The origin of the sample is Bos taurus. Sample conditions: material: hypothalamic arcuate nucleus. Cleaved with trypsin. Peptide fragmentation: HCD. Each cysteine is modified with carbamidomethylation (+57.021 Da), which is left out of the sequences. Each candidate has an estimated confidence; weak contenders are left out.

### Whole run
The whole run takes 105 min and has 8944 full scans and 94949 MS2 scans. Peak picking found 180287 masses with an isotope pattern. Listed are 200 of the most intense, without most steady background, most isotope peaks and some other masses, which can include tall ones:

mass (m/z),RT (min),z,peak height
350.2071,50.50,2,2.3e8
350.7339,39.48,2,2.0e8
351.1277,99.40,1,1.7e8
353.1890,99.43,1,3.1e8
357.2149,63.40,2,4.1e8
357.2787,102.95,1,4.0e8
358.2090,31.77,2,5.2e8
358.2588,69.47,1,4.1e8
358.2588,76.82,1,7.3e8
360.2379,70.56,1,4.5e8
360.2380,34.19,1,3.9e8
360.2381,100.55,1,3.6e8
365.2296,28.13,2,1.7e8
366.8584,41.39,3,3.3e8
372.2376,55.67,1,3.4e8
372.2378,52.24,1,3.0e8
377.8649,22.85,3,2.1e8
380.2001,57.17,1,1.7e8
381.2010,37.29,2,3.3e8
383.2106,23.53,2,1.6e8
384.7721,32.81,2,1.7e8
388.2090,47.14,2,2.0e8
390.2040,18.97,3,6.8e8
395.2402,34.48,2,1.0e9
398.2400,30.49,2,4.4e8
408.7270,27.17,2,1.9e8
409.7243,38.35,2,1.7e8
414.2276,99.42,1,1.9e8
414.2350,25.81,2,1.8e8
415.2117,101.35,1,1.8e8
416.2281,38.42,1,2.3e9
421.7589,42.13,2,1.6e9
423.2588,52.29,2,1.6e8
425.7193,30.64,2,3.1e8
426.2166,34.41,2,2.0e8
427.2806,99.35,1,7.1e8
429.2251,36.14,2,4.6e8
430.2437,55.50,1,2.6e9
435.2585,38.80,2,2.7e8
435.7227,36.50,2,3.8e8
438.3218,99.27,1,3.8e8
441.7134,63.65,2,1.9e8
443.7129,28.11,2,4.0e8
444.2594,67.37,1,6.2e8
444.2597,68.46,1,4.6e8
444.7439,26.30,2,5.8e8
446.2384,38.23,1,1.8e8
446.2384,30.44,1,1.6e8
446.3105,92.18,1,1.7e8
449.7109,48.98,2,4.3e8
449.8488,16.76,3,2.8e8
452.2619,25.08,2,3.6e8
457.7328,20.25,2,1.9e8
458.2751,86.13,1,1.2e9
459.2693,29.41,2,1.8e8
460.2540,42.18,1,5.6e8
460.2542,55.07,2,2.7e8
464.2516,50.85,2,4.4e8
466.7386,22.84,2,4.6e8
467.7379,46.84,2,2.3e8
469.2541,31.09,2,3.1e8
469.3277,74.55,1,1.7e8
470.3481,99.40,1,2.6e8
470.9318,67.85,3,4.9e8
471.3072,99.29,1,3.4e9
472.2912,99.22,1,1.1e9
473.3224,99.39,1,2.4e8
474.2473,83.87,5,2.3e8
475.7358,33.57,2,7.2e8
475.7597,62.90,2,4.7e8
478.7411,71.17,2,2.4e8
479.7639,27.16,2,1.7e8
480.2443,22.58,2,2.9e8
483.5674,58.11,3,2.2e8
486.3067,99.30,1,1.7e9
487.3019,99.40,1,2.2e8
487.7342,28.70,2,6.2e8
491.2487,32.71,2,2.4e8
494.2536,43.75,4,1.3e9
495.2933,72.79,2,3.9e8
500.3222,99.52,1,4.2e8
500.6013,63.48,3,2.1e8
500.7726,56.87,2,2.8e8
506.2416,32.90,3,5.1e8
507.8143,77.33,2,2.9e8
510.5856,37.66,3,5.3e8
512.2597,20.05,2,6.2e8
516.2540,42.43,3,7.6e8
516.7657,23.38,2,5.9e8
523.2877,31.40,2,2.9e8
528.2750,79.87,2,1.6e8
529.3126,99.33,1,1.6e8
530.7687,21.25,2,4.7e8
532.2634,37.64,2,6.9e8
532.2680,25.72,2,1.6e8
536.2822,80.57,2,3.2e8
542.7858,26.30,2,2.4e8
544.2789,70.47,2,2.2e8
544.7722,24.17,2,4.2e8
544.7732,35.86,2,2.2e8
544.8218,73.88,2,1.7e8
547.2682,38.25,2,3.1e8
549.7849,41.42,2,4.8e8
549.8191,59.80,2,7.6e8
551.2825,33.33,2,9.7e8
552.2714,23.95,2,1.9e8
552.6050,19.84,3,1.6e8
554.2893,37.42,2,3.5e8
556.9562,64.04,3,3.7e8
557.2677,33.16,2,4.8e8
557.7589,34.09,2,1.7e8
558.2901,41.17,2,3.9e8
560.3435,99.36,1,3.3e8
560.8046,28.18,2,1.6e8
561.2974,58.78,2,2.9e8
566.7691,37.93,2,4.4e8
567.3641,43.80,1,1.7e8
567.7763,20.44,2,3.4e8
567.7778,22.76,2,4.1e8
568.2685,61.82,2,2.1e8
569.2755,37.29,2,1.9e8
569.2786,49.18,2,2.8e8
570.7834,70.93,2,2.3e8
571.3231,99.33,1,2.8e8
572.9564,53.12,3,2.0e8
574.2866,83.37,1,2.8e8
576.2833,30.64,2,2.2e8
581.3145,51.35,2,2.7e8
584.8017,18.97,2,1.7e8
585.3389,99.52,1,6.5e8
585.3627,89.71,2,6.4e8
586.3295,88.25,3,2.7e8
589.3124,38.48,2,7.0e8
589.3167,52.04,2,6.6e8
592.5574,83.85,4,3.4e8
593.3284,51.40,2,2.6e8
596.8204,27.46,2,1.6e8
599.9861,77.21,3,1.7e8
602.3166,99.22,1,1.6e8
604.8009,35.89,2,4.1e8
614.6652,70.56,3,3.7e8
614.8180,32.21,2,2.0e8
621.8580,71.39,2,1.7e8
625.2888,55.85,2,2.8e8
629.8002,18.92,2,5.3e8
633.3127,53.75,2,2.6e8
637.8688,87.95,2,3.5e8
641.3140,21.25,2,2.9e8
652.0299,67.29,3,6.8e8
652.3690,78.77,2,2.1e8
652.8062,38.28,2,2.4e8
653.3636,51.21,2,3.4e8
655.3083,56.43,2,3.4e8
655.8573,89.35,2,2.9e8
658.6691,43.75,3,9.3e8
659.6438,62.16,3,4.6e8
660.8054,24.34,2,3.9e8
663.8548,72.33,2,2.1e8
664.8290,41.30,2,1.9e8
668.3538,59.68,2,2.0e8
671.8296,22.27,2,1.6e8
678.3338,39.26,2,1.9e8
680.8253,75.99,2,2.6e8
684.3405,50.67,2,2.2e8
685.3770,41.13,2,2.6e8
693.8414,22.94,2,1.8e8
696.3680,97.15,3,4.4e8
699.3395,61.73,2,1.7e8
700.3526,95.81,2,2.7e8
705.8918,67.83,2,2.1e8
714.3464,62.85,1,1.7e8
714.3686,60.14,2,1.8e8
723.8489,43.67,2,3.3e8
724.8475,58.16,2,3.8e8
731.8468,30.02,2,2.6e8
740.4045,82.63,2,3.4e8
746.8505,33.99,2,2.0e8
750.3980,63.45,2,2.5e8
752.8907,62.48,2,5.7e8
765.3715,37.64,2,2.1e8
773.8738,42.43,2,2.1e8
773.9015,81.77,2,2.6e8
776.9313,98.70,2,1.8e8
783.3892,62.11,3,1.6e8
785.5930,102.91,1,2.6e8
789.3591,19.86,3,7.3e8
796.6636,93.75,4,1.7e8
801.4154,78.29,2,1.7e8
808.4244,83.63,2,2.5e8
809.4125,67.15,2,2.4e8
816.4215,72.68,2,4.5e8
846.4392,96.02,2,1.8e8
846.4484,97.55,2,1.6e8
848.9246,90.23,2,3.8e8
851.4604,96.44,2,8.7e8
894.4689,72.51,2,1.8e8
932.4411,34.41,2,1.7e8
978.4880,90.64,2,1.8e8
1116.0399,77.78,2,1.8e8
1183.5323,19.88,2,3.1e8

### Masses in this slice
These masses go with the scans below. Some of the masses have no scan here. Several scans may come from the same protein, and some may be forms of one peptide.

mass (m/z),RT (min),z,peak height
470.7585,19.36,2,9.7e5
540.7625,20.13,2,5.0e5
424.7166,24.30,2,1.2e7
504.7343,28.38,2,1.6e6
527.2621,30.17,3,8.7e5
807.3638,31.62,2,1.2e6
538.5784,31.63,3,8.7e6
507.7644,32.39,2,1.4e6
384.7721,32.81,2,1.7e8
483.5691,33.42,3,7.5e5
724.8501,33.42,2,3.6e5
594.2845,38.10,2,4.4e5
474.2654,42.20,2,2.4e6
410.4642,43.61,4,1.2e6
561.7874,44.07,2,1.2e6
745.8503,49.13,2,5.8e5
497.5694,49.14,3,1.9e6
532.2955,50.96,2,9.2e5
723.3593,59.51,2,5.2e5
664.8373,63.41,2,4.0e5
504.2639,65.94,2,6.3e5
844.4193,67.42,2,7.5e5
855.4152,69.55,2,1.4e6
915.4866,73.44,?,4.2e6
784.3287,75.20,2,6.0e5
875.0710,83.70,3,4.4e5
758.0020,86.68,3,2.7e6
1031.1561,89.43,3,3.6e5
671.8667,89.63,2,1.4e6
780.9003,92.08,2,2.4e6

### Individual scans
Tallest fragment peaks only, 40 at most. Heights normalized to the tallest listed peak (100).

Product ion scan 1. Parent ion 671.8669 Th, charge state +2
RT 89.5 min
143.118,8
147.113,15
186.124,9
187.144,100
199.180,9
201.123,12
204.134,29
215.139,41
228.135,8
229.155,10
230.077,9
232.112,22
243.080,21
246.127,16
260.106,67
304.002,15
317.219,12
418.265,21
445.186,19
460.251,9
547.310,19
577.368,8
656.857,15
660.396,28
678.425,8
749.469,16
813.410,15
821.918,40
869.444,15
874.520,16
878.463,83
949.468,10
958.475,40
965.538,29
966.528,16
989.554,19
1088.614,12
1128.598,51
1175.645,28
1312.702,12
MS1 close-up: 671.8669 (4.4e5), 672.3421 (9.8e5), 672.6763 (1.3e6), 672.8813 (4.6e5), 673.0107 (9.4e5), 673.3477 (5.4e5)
Candidate peptides:
* TLYSEATGLFIK (99%)
Assignments:
  147.113 y1
  187.144 a2
  215.139 b2
  577.368 y5
  660.396 y6-H2O
  678.425 y6
  749.469 y7
  965.538 y9
  1128.598 y10
Apparently also in the isolation window: VCINSEHSVDTLLETLGK, 3+, precursor 672.34. Ions: y2 204.134, b2 260.106, y3 317.219, y4 418.265, y5 547.310, y9 989.554

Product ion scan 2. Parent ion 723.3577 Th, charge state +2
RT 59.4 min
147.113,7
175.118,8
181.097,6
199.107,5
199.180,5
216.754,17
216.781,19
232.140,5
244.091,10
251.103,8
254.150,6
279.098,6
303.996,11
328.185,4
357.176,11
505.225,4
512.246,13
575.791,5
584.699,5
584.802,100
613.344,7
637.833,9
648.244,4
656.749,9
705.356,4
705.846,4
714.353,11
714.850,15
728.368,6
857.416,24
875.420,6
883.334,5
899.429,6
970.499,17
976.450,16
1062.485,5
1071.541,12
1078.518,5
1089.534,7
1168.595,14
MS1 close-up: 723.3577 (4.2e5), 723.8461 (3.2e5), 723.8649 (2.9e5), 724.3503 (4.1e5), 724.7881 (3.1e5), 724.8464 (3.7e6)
Candidate peptides:
* QDLLTQELNDEK (99%)
Assignments:
  147.113 y1
  244.091 b2
  357.176 b3
  505.225 y4
  714.353 prec-H2O++
  714.850 prec-NH3++
  857.416 y7-H2O
  875.420 y7
  976.450 y8
  1071.541 y9-H2O
  1089.534 y9

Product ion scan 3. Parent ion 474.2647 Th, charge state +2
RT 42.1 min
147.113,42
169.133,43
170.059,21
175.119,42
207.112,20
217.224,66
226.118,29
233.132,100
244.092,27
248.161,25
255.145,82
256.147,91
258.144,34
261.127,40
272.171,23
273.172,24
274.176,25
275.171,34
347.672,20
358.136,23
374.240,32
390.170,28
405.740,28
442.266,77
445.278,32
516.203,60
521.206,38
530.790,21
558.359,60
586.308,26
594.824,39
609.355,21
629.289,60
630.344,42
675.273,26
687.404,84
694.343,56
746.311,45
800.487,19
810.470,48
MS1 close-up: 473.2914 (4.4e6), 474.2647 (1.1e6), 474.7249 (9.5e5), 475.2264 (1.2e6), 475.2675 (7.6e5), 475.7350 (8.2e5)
Candidate peptides:
* M[+15.9949]LELAVQK (98%)
Assignments:
  147.113 y1
  233.132 a2
  258.144 y2-NH3
  261.127 b2
  275.171 y2
  374.240 y3
  390.170 b3
  442.266 prec-CH4SO++
  445.278 y4
  558.359 y5
  687.404 y6
  800.487 y7

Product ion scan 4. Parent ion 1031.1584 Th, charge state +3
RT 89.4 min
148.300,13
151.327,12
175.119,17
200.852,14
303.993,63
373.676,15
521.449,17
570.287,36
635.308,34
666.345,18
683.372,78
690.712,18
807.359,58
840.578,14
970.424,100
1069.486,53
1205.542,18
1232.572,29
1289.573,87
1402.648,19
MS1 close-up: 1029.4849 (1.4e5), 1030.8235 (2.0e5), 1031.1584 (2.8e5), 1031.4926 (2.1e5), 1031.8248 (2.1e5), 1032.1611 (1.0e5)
Candidate peptides:
* ALADAQIPYSAVEQACIGYVYGDSTSGQR via the M+1 peak (90%)
Assignments:
  175.119 y1
  570.287 b6
  635.308 y6
  666.345 b7-NH3
  683.372 b7
  807.359 y8
  970.424 y9
  1069.486 y10
  1232.572 y11
  1289.573 y12
  1402.648 y13

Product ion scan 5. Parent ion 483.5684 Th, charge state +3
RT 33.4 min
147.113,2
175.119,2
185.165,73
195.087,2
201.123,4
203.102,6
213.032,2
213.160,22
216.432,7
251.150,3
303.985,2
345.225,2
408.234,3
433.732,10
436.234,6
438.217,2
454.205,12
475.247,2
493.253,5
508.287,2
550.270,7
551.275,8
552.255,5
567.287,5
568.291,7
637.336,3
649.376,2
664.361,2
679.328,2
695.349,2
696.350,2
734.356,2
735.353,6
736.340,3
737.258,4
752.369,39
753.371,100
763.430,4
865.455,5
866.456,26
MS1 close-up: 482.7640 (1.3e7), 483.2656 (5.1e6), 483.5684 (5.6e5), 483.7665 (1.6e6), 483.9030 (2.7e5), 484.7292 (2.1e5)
Candidate peptides:
* HSVNNPYSQFQK (90%)
Assignments:
  147.113 y1
  438.217 b4
  552.255 b5
  637.336 y5

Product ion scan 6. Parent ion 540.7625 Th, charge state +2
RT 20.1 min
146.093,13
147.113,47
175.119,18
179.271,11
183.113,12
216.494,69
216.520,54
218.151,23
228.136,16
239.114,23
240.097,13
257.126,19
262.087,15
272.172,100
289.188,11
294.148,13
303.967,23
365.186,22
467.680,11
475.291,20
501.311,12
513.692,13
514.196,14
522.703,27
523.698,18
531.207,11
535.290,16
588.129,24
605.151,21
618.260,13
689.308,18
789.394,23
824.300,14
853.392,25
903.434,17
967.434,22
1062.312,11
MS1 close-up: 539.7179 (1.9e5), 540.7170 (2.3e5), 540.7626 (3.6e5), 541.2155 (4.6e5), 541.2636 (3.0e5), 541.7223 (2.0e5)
Candidate peptides:
* INGNM[+15.9949]GLAM[+15.9949]K (99%)
Assignments:
  147.113 y1
  228.136 b2
  294.148 y2
  365.186 y3
  535.290 y5
  789.394 y8-CH4SO
  853.392 y8
  903.434 y9-CH4SO
  967.434 y9

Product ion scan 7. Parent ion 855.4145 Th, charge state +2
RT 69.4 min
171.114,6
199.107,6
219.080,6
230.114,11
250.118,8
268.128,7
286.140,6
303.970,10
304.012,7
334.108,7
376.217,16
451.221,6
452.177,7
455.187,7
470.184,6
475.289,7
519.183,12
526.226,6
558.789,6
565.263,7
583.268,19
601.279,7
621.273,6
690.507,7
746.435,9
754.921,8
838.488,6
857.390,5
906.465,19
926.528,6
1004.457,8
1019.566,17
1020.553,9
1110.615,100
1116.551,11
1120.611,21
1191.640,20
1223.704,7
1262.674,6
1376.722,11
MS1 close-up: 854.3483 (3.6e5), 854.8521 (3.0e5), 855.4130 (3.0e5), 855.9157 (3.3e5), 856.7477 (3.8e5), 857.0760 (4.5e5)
Candidate peptides:
* ADM[+15.9949]GGAATICSAIVSAAK (99%)
Assignments:
  230.114 SAA internal
  334.108 b3
  376.217 y4
  455.187 b6-CH4SO
  475.289 y5
  519.183 b6
  526.226 b7-CH4SO
  746.435 y8
  906.465 y9
  1019.566 y10
  1120.611 y11
  1191.640 y12
  1262.674 y13
  1376.722 y15
Apparently also in the isolation window: DSPTSLPSPVEVNLQK, 2+, precursor 855.95. Ions: b6 601.279, y8 926.528, y10 1110.615, y11 1223.704

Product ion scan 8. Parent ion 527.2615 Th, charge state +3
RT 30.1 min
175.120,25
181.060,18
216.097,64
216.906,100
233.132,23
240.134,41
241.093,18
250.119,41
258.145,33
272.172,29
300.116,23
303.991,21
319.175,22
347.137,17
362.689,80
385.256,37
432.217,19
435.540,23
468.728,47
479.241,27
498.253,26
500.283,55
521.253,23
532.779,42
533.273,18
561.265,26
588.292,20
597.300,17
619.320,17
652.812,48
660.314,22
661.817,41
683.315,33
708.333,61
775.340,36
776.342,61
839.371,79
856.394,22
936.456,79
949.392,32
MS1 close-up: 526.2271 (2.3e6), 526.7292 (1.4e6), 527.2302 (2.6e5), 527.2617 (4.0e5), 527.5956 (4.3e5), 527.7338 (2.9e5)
Candidate peptides:
* SGLEEKPDSHDIPR (99%)
Assignments:
  175.120 y1
  240.134 b3-H2O
  258.145 b3
  272.172 y2
  300.116 PDS internal
  319.175 y5++
  362.689 y6++
  385.256 y3
  468.728 y8++
  479.241 y12+++
  498.253 y13+++
  500.283 y4
  521.253 prec-H2O+++
  532.779 y9++
  588.292 y10-H2O++
  597.300 y10++
  619.320 y5-H2O
  652.812 y11-H2O++
  661.817 y11++
  839.371 b8-NH3
  856.394 b8
  936.456 y8

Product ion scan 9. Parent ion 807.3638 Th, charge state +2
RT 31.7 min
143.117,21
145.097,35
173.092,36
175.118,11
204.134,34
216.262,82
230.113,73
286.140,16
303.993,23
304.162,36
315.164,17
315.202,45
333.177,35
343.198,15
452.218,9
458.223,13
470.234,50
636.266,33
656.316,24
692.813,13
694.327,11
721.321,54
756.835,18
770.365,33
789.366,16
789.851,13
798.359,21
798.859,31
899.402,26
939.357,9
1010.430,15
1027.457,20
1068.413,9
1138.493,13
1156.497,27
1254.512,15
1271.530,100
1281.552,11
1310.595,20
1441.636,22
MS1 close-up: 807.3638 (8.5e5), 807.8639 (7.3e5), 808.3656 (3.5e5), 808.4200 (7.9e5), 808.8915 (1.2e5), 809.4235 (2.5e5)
Candidate peptides:
* TAGIDEQENWHEGK (99%)
Assignments:
  145.097 a2
  173.092 b2
  204.134 y2
  230.113 b3
  286.140 GID internal
  315.164 y3-H2O
  315.202 a4
  333.177 y3
  343.198 b4
  458.223 b5
  470.234 y4
  636.266 y10++
  656.316 y5
  692.813 y11++
  721.321 y12++
  756.835 y13++
  770.365 y6
  798.359 prec-H2O++
  798.859 prec-NH3++
  899.402 y7
  1010.430 y8-NH3
  1027.457 y8
  1138.493 y9-H2O
  1156.497 y9
  1254.512 y10-NH3
  1271.530 y10
  1281.552 b11
  1441.636 y12

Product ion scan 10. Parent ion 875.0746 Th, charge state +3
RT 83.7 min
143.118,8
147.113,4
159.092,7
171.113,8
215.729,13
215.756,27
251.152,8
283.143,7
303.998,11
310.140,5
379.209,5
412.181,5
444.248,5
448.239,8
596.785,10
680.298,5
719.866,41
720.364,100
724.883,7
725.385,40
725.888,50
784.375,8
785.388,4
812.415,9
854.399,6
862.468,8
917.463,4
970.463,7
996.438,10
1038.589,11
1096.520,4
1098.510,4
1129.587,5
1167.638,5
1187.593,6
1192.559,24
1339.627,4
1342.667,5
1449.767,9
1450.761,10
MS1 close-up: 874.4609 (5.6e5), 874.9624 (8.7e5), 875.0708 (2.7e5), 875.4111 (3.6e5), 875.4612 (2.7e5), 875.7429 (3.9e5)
Candidate peptides:
* GQHYANIWQGEFPVTNTGEDGFR (90%)
Assignments:
  159.092 imm. W
  379.209 y3
  596.785 y11++
  680.298 y6
  784.375 b7
  996.438 y9
  1098.510 b9
  1192.559 y11
  1339.627 y12

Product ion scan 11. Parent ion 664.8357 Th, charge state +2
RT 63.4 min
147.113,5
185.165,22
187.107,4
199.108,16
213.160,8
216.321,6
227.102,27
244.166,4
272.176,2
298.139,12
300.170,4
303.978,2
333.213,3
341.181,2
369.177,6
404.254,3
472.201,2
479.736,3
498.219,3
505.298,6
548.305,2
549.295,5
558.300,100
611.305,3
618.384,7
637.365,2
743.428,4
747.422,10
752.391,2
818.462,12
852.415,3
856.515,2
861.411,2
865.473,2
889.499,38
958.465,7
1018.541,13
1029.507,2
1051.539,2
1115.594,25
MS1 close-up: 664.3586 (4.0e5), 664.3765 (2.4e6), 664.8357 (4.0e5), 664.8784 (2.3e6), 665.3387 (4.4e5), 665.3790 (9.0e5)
Candidate peptides:
* LWAPGPAAADMTK (90%)
Assignments:
  147.113 y1
  272.176 a2
  300.170 b2
  479.736 y10++
  861.411 y9
  958.465 y10
  1029.507 y11
Apparently also in the isolation window: LVPEAAEITASVK, 2+, precursor 664.38. Ions: b2 213.160, y3 333.213, y5 505.298, y6 618.384, y7 747.422, y8 818.462, y9 889.499, y10 1018.541, y11 1115.594

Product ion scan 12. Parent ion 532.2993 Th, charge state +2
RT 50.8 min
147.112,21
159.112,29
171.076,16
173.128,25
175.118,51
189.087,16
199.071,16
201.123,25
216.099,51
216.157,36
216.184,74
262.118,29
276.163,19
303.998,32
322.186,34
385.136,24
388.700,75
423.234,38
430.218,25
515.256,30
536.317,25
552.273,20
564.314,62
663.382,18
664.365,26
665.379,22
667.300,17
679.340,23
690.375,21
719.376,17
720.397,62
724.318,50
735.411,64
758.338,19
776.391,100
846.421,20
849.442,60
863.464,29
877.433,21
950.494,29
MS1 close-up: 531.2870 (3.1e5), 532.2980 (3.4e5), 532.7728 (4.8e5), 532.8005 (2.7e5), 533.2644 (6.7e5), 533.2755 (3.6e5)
Candidate peptides:
* LSQAQLFTR (99%)
Assignments:
  173.128 a2
  175.118 y1
  201.123 b2
  276.163 y2
  423.234 y3
  536.317 y4
  664.365 y5
  735.411 y6
  863.464 y7
  950.494 y8
Apparently also in the isolation window: TNEGVIEFR, 2+, precursor 532.77. Ions: b2 216.099, y2 322.186, y4 564.314, y5 663.382, y6 720.397, y7 849.442

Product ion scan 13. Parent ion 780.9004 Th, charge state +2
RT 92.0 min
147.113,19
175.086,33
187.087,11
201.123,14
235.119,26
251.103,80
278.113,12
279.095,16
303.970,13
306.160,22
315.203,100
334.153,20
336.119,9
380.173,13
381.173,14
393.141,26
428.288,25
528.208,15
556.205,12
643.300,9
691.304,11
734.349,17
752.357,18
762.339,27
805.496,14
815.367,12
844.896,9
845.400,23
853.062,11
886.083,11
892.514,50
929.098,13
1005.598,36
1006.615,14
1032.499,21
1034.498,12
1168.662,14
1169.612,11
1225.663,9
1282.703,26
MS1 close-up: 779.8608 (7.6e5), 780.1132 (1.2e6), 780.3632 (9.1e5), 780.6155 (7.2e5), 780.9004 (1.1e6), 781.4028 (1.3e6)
Candidate peptides:
* DYGGYLSTYLLPAK (99%)
Assignments:
  147.113 y1
  201.123 y2-NH3
  251.103 a2
  278.113 YGG internal
  279.095 b2
  315.203 y3
  336.119 b3
  393.141 b4
  428.288 y4
  528.208 a5
  556.205 b5
  892.514 y8
  1005.598 y9
  1168.662 y10
  1282.703 y12

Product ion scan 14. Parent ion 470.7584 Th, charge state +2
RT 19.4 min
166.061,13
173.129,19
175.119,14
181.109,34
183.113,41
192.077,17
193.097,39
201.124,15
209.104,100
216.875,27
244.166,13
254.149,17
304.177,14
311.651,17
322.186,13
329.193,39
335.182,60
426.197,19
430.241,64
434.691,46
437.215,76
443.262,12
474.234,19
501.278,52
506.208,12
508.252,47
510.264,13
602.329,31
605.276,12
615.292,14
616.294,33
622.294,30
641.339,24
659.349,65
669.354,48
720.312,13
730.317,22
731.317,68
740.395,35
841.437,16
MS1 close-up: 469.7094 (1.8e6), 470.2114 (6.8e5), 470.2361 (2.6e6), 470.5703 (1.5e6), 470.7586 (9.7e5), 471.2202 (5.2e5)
Candidate peptides:
* VTAPEAQPK (99%)
Assignments:
  173.129 a2
  183.113 b2-H2O
  201.124 b2
  244.166 y2
  254.149 b3-H2O
  335.182 y6++
  426.197 PEAQ internal
  443.262 y4
  669.354 y6
  740.395 y7
  841.437 y8
Apparently also in the isolation window: HALDANQGTATGPR, 3+, precursor 470.24. Ions: y1 175.119, b2 209.104, b3 322.186, y3 329.193, y4 430.241, b4 437.215, y5 501.278, b5 508.252, y6 602.329, b6 622.294, y7 659.349

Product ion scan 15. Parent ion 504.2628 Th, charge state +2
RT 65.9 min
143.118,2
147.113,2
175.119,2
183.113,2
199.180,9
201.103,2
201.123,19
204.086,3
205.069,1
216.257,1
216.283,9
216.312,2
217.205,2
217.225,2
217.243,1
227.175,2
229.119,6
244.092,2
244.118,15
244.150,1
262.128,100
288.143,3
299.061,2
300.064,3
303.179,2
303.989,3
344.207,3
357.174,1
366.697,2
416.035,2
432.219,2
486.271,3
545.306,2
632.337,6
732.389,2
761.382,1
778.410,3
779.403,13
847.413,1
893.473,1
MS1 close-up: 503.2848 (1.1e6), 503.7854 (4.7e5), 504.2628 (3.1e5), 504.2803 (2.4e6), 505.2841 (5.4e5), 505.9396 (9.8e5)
Candidate peptides:
* DIFSLEQR (99%)
Assignments:
  175.119 y1
  201.123 a2
  229.119 b2
  303.179 y2
  432.219 y3
  545.306 y4
  632.337 y5
  761.382 y6-H2O
  779.403 y6

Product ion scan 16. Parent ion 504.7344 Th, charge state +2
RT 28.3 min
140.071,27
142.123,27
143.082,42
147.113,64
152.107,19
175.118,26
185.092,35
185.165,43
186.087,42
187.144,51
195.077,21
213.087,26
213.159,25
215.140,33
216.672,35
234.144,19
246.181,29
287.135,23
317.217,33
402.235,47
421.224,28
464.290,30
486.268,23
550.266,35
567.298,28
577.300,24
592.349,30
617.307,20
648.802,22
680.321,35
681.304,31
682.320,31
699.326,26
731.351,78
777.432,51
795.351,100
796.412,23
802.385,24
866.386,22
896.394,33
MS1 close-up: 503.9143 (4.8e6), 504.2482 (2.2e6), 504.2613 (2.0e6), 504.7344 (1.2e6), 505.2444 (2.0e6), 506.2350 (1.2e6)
Candidate peptides:
* AAANMDLM[+15.9949]R (95%)
Assignments:
  143.082 b2
  175.118 y1
  486.268 y4-CH4SO
  550.266 y4
  617.307 y5-CH4SO
  681.304 y5
  731.351 y6-CH4SO
  795.351 y6
  802.385 y7-CH4SO
  866.386 y7

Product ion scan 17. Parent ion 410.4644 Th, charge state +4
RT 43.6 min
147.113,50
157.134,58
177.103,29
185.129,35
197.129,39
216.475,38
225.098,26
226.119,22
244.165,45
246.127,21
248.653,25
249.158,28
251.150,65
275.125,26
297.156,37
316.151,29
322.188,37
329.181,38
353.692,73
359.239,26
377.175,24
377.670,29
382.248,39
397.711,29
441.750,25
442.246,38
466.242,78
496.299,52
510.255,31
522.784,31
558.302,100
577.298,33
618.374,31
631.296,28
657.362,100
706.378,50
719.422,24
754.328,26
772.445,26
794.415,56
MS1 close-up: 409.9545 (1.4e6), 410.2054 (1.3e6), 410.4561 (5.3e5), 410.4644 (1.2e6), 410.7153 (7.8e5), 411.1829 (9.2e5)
Candidate peptides:
* LSHDGTGAQYLHLAR (60%)
* something unlisted (40%)
Assignments:
  248.653 y4++
  359.239 y3
  442.246 y7-NH3++
  496.299 y4
  772.445 y6

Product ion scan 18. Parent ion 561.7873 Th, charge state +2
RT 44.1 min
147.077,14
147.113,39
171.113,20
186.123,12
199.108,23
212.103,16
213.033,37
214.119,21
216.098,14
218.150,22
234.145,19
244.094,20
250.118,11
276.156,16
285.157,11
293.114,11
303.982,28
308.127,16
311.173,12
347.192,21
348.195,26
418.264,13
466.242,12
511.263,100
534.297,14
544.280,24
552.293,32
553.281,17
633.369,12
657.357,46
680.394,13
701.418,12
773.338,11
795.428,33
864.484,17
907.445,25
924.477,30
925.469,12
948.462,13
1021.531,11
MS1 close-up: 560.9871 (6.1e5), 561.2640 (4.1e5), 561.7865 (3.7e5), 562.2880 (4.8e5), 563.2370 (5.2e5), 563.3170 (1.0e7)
Candidate peptides:
* TPEDYVALSK (99%)
Assignments:
  147.113 y1
  171.113 a2
  199.108 b2
  234.145 y2
  418.264 y4
  511.263 y9++
  553.281 prec-NH3++
  680.394 y6
  795.428 y7
  907.445 y8-NH3
  924.477 y8
  1021.531 y9

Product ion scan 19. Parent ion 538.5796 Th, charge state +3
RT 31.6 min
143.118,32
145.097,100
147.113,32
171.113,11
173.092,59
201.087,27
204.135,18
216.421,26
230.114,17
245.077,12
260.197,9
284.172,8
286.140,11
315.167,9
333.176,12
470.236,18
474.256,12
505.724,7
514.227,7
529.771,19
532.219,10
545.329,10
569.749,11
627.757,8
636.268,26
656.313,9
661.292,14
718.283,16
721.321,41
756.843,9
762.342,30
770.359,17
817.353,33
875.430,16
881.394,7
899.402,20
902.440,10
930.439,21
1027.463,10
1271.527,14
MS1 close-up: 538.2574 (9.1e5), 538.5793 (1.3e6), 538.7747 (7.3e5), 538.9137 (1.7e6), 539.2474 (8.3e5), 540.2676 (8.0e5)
Same neutral mass as scan 9, in a different charge state and at about the same time. Shared peaks include scan 9's y5, y6, y7, y8, y10, y10++, y12++ and y13++.
Candidate peptides:
* TAGIDEQENWHEGK (99%)
Assignments:
  143.118 GI-CO internal
  145.097 a2
  147.113 y1
  171.113 GI internal
  173.092 b2
  204.135 y2
  230.114 b3
  245.077 DE internal
  286.140 GID internal
  315.167 y3-H2O
  333.176 y3
  470.236 y4
  505.724 y8-NH3++
  569.749 y9-H2O++
  627.757 y10-NH3++
  636.268 y10++
  656.313 y5
  721.321 y12++
  756.843 y13++
  770.359 y6
  881.394 y7-H2O
  899.402 y7
  1027.463 y8
  1271.527 y10

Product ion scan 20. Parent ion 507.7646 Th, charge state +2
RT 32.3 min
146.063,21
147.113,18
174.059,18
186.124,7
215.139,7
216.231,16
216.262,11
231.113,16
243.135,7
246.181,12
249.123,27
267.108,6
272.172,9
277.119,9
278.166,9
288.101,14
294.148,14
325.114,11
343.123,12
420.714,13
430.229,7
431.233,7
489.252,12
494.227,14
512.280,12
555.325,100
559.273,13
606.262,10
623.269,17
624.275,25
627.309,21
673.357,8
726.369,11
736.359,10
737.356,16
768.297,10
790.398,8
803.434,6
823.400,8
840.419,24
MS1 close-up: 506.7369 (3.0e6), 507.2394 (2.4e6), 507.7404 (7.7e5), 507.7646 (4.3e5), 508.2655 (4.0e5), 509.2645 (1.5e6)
Candidate peptides:
* ADSSVPSVPR (90%)
Assignments:
  272.172 y2
  278.166 y5++
  343.123 b4-H2O
  555.325 y5
  840.419 b9

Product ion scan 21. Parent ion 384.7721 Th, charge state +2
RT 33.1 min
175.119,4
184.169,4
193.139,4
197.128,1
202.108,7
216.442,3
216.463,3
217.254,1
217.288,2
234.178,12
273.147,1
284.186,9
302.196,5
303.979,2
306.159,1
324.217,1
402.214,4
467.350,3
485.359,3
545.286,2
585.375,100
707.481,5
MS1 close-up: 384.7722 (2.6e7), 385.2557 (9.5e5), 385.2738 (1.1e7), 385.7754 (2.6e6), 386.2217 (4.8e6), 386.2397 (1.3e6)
Candidate peptides: unassigned

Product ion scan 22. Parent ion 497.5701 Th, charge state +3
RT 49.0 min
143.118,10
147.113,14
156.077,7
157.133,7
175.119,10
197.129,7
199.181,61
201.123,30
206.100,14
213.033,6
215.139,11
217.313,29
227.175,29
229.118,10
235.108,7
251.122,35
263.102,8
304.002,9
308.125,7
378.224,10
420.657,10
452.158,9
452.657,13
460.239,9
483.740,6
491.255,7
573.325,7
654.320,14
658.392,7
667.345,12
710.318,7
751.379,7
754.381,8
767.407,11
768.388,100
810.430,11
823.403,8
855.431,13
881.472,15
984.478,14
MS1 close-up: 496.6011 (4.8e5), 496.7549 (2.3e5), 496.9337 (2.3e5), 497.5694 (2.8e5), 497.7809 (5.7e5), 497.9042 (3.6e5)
Candidate peptides:
* MFDLETNEHVQK (90%)
Assignments:
  147.113 y1
  251.122 a2
  483.740 y8-H2O++
  754.381 y6
  855.431 y7
  984.478 y8

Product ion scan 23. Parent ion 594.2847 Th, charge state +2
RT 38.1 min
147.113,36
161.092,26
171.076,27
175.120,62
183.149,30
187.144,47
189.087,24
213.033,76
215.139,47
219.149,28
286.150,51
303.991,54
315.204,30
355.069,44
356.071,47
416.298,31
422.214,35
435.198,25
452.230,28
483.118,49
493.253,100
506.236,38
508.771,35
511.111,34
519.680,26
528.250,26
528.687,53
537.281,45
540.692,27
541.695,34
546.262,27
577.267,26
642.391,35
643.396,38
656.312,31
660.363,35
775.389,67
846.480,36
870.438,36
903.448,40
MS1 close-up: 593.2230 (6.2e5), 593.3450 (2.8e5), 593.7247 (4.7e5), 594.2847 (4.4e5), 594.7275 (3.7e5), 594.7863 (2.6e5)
Candidate peptides:
* STETLQSFM[+15.9949]K (90%)
Assignments:
  147.113 y1
  161.092 a2
  171.076 b2-H2O
  189.087 b2
  528.250 y4
  656.312 y5
  870.438 y7

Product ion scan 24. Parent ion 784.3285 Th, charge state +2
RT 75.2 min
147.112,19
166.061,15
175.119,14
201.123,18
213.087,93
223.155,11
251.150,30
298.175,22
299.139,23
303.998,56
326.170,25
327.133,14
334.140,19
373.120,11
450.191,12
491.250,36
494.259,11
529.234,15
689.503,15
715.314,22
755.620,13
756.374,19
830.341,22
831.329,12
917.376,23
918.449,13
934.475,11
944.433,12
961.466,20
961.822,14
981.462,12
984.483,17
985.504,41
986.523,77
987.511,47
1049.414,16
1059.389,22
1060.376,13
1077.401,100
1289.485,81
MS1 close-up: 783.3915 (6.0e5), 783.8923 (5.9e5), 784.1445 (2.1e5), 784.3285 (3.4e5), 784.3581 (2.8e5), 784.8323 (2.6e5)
Candidate peptides:
* ERQDWDSCPDIF (99%)
Assignments:
  326.170 PDI internal
  373.120 CPD internal
  450.191 b7-H2O++
  491.250 y4
  529.234 b4
  715.314 b5
  830.341 b6
  917.376 b7
  1049.414 a8
  1059.389 b8-H2O
  1060.376 b8-NH3
  1077.401 b8
  1289.485 b10

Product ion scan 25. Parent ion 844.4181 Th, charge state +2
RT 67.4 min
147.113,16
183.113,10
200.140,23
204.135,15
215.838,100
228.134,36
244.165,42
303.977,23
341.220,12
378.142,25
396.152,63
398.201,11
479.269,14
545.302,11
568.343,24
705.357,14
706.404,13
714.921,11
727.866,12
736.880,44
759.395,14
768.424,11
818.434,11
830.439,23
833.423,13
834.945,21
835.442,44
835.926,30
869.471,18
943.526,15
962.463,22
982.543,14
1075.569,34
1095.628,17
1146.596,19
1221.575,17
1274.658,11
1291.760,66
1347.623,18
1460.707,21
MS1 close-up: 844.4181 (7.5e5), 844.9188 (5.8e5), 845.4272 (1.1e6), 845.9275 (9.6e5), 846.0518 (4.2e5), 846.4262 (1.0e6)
Candidate peptides:
* QVIDCQ[+0.9840]LADVNNIGK (98%)
Assignments:
  147.113 y1
  200.140 a2
  204.135 y2
  228.134 b2
  341.220 b3
  545.302 y5
  759.395 y7
  830.439 y8
  943.526 y9
  1347.623 y12
  1460.707 y13

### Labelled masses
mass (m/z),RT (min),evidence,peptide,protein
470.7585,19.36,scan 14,VTAPEAQPK,SLC24A2
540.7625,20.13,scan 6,INGNM[+15.9949]GLAM[+15.9949]K,SCP2
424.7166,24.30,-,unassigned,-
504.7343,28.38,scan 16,AAANMDLM[+15.9949]R,LAP3
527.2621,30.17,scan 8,SGLEEKPDSHDIPR,COX15
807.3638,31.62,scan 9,TAGIDEQENWHEGK,LAP3
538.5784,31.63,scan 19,TAGIDEQENWHEGK,LAP3
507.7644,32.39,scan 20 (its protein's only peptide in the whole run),ADSSVPSVPR,SPINT2 (rests on one peptide)
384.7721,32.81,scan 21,unassigned,-
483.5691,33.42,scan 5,HSVNNPYSQFQK,SCP2
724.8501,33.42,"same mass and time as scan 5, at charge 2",HSVNNPYSQFQK,SCP2
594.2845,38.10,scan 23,STETLQSFM[+15.9949]K,PITRM1
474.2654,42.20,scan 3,M[+15.9949]LELAVQK,PSMD7
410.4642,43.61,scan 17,LSHDGTGAQYLHLAR (uncertain),"PITRM1, if the peptide is right"
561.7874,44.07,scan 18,TPEDYVALSK,H6PD
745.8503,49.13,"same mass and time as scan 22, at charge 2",MFDLETNEHVQK,DPP6
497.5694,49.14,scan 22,MFDLETNEHVQK,DPP6
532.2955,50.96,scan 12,LSQAQLFTR,THEM4
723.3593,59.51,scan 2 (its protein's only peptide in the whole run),QDLLTQELNDEK,GB1/RHD3-type G domain-containing protein (F1MDI9) (rests on one peptide)
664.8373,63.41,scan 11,LWAPGPAAADMTK,LAP3
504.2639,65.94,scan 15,DIFSLEQR,SLC24A2
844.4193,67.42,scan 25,QVIDCQ[+0.9840]LADVNNIGK,LAP3
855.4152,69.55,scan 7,ADM[+15.9949]GGAATICSAIVSAAK,LAP3
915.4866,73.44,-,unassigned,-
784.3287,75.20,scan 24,ERQDWDSCPDIF,OSBP
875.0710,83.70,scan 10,GQHYANIWQGEFPVTNTGEDGFR,SUMF1
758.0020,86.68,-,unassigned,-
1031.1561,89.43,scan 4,ALADAQIPYSAVEQACIGYVYGDSTSGQR via the M+1 peak,SCP2
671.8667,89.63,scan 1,TLYSEATGLFIK,THEM4
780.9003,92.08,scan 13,DYGGYLSTYLLPAK,DPP6

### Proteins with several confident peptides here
- Scans 1 and 12: 2 peptides of Acyl-coenzyme A thioesterase THEM4 (THEM4, A1A4L1). These scans cover residues 105-113 and 218-229 of its 237 residues.
- Scans 4, 5 and 6: 3 peptides of Sterol carrier protein 2 (SCP2, P07857). These scans cover residues 45-73, 190-201 and 521-530 of its 543 residues.
- Scans 7, 9, 11, 16, 19 and 25: 5 peptides of Cytosol aminopeptidase (LAP3, P00727). These scans cover residues 22-34, 105-118, 295-321 and 441-455 of its 519 residues.
- Scans 13 and 22: 2 peptides of A-type potassium channel modulatory protein DPP6 (DPP6, P42659). These scans cover residues 571-582 and 710-723 of its 863 residues.
- Scans 14 and 15: 2 peptides of Solute carrier family 24 member 2 (SLC24A2, E1BM98). These scans cover residues 123-130 and 302-310 of its 663 residues.